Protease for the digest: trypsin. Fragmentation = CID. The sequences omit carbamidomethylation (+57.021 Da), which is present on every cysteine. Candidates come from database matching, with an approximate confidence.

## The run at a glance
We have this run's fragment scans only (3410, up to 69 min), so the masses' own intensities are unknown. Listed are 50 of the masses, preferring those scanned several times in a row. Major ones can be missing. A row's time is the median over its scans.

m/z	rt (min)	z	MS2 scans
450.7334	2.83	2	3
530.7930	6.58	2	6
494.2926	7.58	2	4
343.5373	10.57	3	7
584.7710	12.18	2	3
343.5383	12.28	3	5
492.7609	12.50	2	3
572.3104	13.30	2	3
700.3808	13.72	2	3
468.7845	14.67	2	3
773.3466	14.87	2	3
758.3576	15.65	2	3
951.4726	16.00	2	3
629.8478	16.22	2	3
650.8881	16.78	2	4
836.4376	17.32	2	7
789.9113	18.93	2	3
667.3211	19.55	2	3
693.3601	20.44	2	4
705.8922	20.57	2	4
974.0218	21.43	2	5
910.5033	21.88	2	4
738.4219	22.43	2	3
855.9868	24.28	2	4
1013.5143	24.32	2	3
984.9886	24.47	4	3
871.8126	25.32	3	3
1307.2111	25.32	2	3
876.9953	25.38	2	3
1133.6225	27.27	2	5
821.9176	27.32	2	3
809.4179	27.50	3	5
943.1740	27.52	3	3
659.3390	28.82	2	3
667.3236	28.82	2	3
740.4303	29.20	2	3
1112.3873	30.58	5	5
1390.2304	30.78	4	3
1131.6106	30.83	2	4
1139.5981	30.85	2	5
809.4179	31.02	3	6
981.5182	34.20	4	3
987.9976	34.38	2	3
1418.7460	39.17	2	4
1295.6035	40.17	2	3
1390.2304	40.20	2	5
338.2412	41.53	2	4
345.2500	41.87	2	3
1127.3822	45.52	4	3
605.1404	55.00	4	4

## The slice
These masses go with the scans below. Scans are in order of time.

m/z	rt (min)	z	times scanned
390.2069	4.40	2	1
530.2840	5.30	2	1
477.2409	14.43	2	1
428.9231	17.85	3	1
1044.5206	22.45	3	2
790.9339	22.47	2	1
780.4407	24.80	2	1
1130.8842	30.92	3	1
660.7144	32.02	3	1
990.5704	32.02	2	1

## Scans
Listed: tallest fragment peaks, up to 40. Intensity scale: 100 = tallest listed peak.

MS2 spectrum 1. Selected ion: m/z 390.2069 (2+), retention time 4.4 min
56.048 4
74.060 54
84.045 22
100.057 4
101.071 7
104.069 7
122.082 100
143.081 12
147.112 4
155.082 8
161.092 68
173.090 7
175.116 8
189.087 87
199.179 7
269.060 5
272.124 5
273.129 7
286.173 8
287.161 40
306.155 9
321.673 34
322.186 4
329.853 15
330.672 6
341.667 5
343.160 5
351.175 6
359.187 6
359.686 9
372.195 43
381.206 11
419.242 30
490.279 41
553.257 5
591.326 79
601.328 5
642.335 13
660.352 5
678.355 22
ID: TSTALMR
ID confidence: 99%
Next best: n/a
Interpreted peaks: y1 = 175.116; y2 = 306.155; y3 = 419.242; y4 = 490.279; y5 = 591.326; y6 = 678.355; b2 = 189.087; y5-H2O^2 = 287.161; y6-H2O = 660.352; y6-H2O^2 = 330.672; b3-H2O = 272.124; b4-H2O = 343.160; a1 = 74.060; a2 = 161.092; p-H2O^2 = 381.206; int(TA-H2O) = 155.082; int(TA) = 173.090; int(TAL) = 286.173

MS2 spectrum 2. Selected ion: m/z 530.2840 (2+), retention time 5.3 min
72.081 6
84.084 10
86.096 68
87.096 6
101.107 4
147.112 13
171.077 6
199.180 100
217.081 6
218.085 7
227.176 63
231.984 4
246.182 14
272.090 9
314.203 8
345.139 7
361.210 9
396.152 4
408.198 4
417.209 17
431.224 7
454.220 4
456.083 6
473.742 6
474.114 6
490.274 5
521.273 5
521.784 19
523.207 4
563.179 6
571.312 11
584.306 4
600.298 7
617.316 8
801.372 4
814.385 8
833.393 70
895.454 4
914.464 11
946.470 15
ID: LLSEQQDVK
ID confidence: 90%
Next best: n/a
Interpreted peaks: y1 = 147.112; y2 = 246.182; y3 = 361.210; y5 = 617.316; y7 = 833.393; y7^2 = 417.209; y8 = 946.470; y8^2 = 473.742; b2 = 227.176; b3 = 314.203; b5 = 571.312; b7 = 814.385; y5-NH3 = 600.298; y7-H2O^2 = 408.198; b8-H2O = 895.454; a2 = 199.180; p-H2O^2 = 521.273; p-NH3^2 = 521.784; int(SE) = 217.081; int(SEQ) = 345.139; V immonium = 72.081; L/I immonium = 86.096; K immonium = 101.107

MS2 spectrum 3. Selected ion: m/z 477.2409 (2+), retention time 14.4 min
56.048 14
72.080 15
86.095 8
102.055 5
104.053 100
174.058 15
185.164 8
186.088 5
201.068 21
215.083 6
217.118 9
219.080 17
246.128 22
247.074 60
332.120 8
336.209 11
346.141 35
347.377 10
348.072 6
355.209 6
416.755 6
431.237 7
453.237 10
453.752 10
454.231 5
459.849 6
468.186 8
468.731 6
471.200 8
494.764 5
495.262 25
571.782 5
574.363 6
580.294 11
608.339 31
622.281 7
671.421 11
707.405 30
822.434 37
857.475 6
ID: MDVLYQGK
ID confidence: 98%
Next best: n/a
Interpreted peaks: y5 = 608.339; y6 = 707.405; y7 = 822.434; b2 = 247.074; b3 = 346.141; b5 = 622.281; a2 = 219.080; p-NH3^2 = 468.731; int(QG) = 186.088; V immonium = 72.080; L/I immonium = 86.095; M immonium = 104.053

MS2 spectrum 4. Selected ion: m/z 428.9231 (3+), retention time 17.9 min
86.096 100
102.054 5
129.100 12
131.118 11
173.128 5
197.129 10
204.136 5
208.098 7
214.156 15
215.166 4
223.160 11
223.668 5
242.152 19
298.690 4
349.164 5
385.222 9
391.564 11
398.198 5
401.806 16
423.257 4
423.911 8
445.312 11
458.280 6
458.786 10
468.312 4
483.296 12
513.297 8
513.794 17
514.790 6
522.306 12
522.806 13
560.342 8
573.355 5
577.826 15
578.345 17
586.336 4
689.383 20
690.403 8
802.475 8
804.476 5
ID: LQQLIEDLKGK
ID confidence: 99%
Next best: n/a
Interpreted peaks: y2 = 204.136; y4 = 445.312; y4^2 = 223.160; y5 = 560.342; y6 = 689.383; y7 = 802.475; y8^2 = 458.280; y9^2 = 522.306; y10^2 = 586.336; b2 = 242.152; b4 = 483.296; y9-H2O^2 = 513.297; y9-NH3^2 = 513.794; y10-NH3^2 = 577.826; a2 = 214.156; L/I immonium = 86.096; E immonium = 102.054; y9^2 isotope = 522.806

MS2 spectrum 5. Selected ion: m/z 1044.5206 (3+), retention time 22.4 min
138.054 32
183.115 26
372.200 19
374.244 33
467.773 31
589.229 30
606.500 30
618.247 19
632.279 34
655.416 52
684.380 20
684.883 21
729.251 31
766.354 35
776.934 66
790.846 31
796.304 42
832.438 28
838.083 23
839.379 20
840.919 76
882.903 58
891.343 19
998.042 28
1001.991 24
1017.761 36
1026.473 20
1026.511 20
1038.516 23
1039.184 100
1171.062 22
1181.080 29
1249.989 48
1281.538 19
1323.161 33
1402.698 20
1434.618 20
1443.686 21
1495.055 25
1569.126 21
ID: WGKDCQDYQVATQIATGQFAAHPAIQVK
ID confidence: 90%
Next best: n/a
Interpreted peaks: y3 = 374.244; y6 = 655.416; y9^2 = 467.773; y13^2 = 684.380; y24^2 = 1323.161; b3 = 372.200; b13^2 = 790.846; b15^2 = 882.903; b26^2 = 1443.686; b12-H2O = 1434.618; p-H2O^3 = 1038.516; y13^2 isotope = 684.883

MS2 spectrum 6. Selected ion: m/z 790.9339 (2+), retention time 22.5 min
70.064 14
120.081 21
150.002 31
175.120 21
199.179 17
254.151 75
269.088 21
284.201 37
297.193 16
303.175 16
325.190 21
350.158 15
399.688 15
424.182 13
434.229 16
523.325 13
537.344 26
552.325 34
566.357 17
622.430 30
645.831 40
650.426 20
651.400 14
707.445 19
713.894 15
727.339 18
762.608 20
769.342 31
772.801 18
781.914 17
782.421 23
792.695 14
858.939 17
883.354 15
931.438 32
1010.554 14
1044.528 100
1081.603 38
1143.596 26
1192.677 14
ID: PGVALVLGFSEAHQR
ID confidence: 99%
Next best: n/a
Interpreted peaks: y1 = 175.120; y2 = 303.175; y6 = 727.339; y8 = 931.438; y9 = 1044.528; y10 = 1143.596; y13^2 = 713.894; b3 = 254.151; b4 = 325.190; b6 = 537.344; b7 = 650.426; b8 = 707.445; a4 = 297.193; a7 = 622.430; p-H2O^2 = 781.914; p-NH3^2 = 782.421; int(VAL) = 284.201; P immonium = 70.064; F immonium = 120.081

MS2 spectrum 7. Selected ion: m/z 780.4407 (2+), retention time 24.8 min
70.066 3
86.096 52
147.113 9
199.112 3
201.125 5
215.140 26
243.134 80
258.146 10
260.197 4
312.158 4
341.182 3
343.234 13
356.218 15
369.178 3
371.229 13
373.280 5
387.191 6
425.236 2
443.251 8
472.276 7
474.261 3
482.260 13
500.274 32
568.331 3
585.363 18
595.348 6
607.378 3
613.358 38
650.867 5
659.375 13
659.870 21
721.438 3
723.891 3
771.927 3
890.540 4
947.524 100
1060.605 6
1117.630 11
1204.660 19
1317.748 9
ID: LEISGLPENAYLLK
ID confidence: 99%
Next best: n/a
Interpreted peaks: y1 = 147.113; y2 = 260.197; y3 = 373.280; y5 = 607.378; y8 = 947.524; y8^2 = 474.261; y9 = 1060.605; y10 = 1117.630; y11 = 1204.660; y12 = 1317.748; y12^2 = 659.375; y13^2 = 723.891; b2 = 243.134; b3 = 356.218; b4 = 443.251; b5 = 500.274; b6 = 613.358; y12-NH3^2 = 650.867; b4-H2O = 425.236; b5-H2O = 482.260; b6-H2O = 595.348; a2 = 215.140; a5 = 472.276; a6 = 585.363; p-NH3^2 = 771.927; int(IS) = 201.125; int(ISG) = 258.146; int(ISGL) = 371.229; int(EISG) = 387.191; P immonium = 70.066; L/I immonium = 86.096

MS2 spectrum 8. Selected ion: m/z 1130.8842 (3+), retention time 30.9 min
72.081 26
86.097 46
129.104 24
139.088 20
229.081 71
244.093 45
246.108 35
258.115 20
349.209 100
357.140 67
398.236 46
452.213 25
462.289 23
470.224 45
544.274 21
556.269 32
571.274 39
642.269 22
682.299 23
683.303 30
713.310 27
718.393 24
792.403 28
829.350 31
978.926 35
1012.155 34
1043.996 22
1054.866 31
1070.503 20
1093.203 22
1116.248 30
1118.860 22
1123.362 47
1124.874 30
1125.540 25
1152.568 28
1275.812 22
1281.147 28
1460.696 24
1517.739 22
ID: none found

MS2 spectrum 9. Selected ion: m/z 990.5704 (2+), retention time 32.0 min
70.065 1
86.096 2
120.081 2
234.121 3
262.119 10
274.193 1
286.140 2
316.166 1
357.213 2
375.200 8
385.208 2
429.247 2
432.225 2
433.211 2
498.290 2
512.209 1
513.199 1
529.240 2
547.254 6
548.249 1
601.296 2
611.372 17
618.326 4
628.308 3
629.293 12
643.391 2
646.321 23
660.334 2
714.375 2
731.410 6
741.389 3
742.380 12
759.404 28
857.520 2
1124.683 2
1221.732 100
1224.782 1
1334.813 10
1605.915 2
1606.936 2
ID: NFLGDVIPPGITIVAQAVR
ID confidence: 99%
Next best: n/a
Interpreted peaks: y6 = 643.391; y8 = 857.520; y11 = 1124.683; y12 = 1221.732; y12^2 = 611.372; y13 = 1334.813; y16 = 1605.915; b2 = 262.119; b3 = 375.200; b4 = 432.225; b5 = 547.254; b6 = 646.321; b7 = 759.404; b5-H2O = 529.240; b6-H2O = 628.308; b6-NH3 = 629.293; b7-H2O = 741.389; b7-NH3 = 742.380; a2 = 234.121; a6 = 618.326; a7 = 731.410; int(LGD) = 286.140; int(LGDV) = 385.208; int(FLGD) = 433.211; P immonium = 70.065; L/I immonium = 86.096; F immonium = 120.081

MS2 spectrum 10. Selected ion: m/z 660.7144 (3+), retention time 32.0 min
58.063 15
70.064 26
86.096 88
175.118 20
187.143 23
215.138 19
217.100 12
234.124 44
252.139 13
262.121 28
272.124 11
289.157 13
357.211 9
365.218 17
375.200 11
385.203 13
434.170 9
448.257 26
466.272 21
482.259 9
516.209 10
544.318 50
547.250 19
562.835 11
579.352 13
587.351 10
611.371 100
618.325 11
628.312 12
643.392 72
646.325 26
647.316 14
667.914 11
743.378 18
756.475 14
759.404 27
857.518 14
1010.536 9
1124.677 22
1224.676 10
The same neutral mass as scan 9, in a different charge state and at about the same time. Recurring here: scan 9's b3, b5, b6, b7, y6, y8, y11 and y12^2.
ID: NFLGDVIPPGITIVAQAVR
ID confidence: 99%
Next best: n/a
Interpreted peaks: y1 = 175.118; y5 = 544.318; y6 = 643.392; y7 = 756.475; y8 = 857.518; y11 = 1124.677; y11^2 = 562.835; y12^2 = 611.371; y13^2 = 667.914; b2 = 262.121; b3 = 375.200; b5 = 547.250; b6 = 646.325; b7 = 759.404; b10 = 1010.536; b12 = 1224.676; b6-H2O = 628.312; a2 = 234.124; a6 = 618.325; int(IT-CO) = 187.143; int(IT) = 215.138; int(GDV) = 272.124; int(IPPG) = 365.218; int(PPGITI) = 579.352; P immonium = 70.064; L/I immonium = 86.096

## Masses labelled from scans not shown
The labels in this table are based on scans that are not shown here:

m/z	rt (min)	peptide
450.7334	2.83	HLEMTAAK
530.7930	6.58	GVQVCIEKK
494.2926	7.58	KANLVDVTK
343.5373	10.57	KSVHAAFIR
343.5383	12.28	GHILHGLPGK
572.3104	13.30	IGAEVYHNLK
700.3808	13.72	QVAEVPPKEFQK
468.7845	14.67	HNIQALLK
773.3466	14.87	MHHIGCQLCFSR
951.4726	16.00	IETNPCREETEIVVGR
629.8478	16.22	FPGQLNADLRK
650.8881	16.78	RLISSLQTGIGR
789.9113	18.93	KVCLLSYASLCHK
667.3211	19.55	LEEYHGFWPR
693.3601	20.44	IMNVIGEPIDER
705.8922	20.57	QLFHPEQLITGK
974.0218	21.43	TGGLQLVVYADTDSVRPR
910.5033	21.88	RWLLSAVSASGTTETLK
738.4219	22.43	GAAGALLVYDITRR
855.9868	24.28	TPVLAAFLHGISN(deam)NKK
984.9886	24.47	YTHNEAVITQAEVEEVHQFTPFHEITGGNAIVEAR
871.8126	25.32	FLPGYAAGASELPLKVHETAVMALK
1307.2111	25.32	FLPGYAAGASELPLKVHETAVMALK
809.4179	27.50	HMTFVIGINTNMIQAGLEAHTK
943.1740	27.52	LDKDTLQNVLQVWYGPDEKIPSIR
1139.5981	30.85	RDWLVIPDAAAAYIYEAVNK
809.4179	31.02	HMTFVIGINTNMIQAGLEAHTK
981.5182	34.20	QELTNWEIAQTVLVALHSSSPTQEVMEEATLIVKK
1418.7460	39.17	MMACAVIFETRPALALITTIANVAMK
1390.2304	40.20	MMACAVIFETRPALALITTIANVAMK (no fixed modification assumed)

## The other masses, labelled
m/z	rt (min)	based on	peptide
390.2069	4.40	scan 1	TSTALMR
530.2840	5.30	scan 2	LLSEQQDVK
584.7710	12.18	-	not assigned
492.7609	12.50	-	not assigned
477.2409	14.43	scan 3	MDVLYQGK
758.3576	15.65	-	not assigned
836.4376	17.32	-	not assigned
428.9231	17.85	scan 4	LQQLIEDLKGK
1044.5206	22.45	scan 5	WGKDCQDYQVATQIATGQFAAHPAIQVK
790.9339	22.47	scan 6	PGVALVLGFSEAHQR
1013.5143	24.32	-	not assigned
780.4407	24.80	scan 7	LEISGLPENAYLLK
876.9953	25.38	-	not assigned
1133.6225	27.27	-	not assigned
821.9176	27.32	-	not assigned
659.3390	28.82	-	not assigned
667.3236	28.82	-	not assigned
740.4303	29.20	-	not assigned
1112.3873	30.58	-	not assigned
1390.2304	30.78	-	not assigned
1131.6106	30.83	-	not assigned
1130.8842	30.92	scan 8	not assigned
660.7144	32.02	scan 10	NFLGDVIPPGITIVAQAVR
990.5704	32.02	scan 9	NFLGDVIPPGITIVAQAVR
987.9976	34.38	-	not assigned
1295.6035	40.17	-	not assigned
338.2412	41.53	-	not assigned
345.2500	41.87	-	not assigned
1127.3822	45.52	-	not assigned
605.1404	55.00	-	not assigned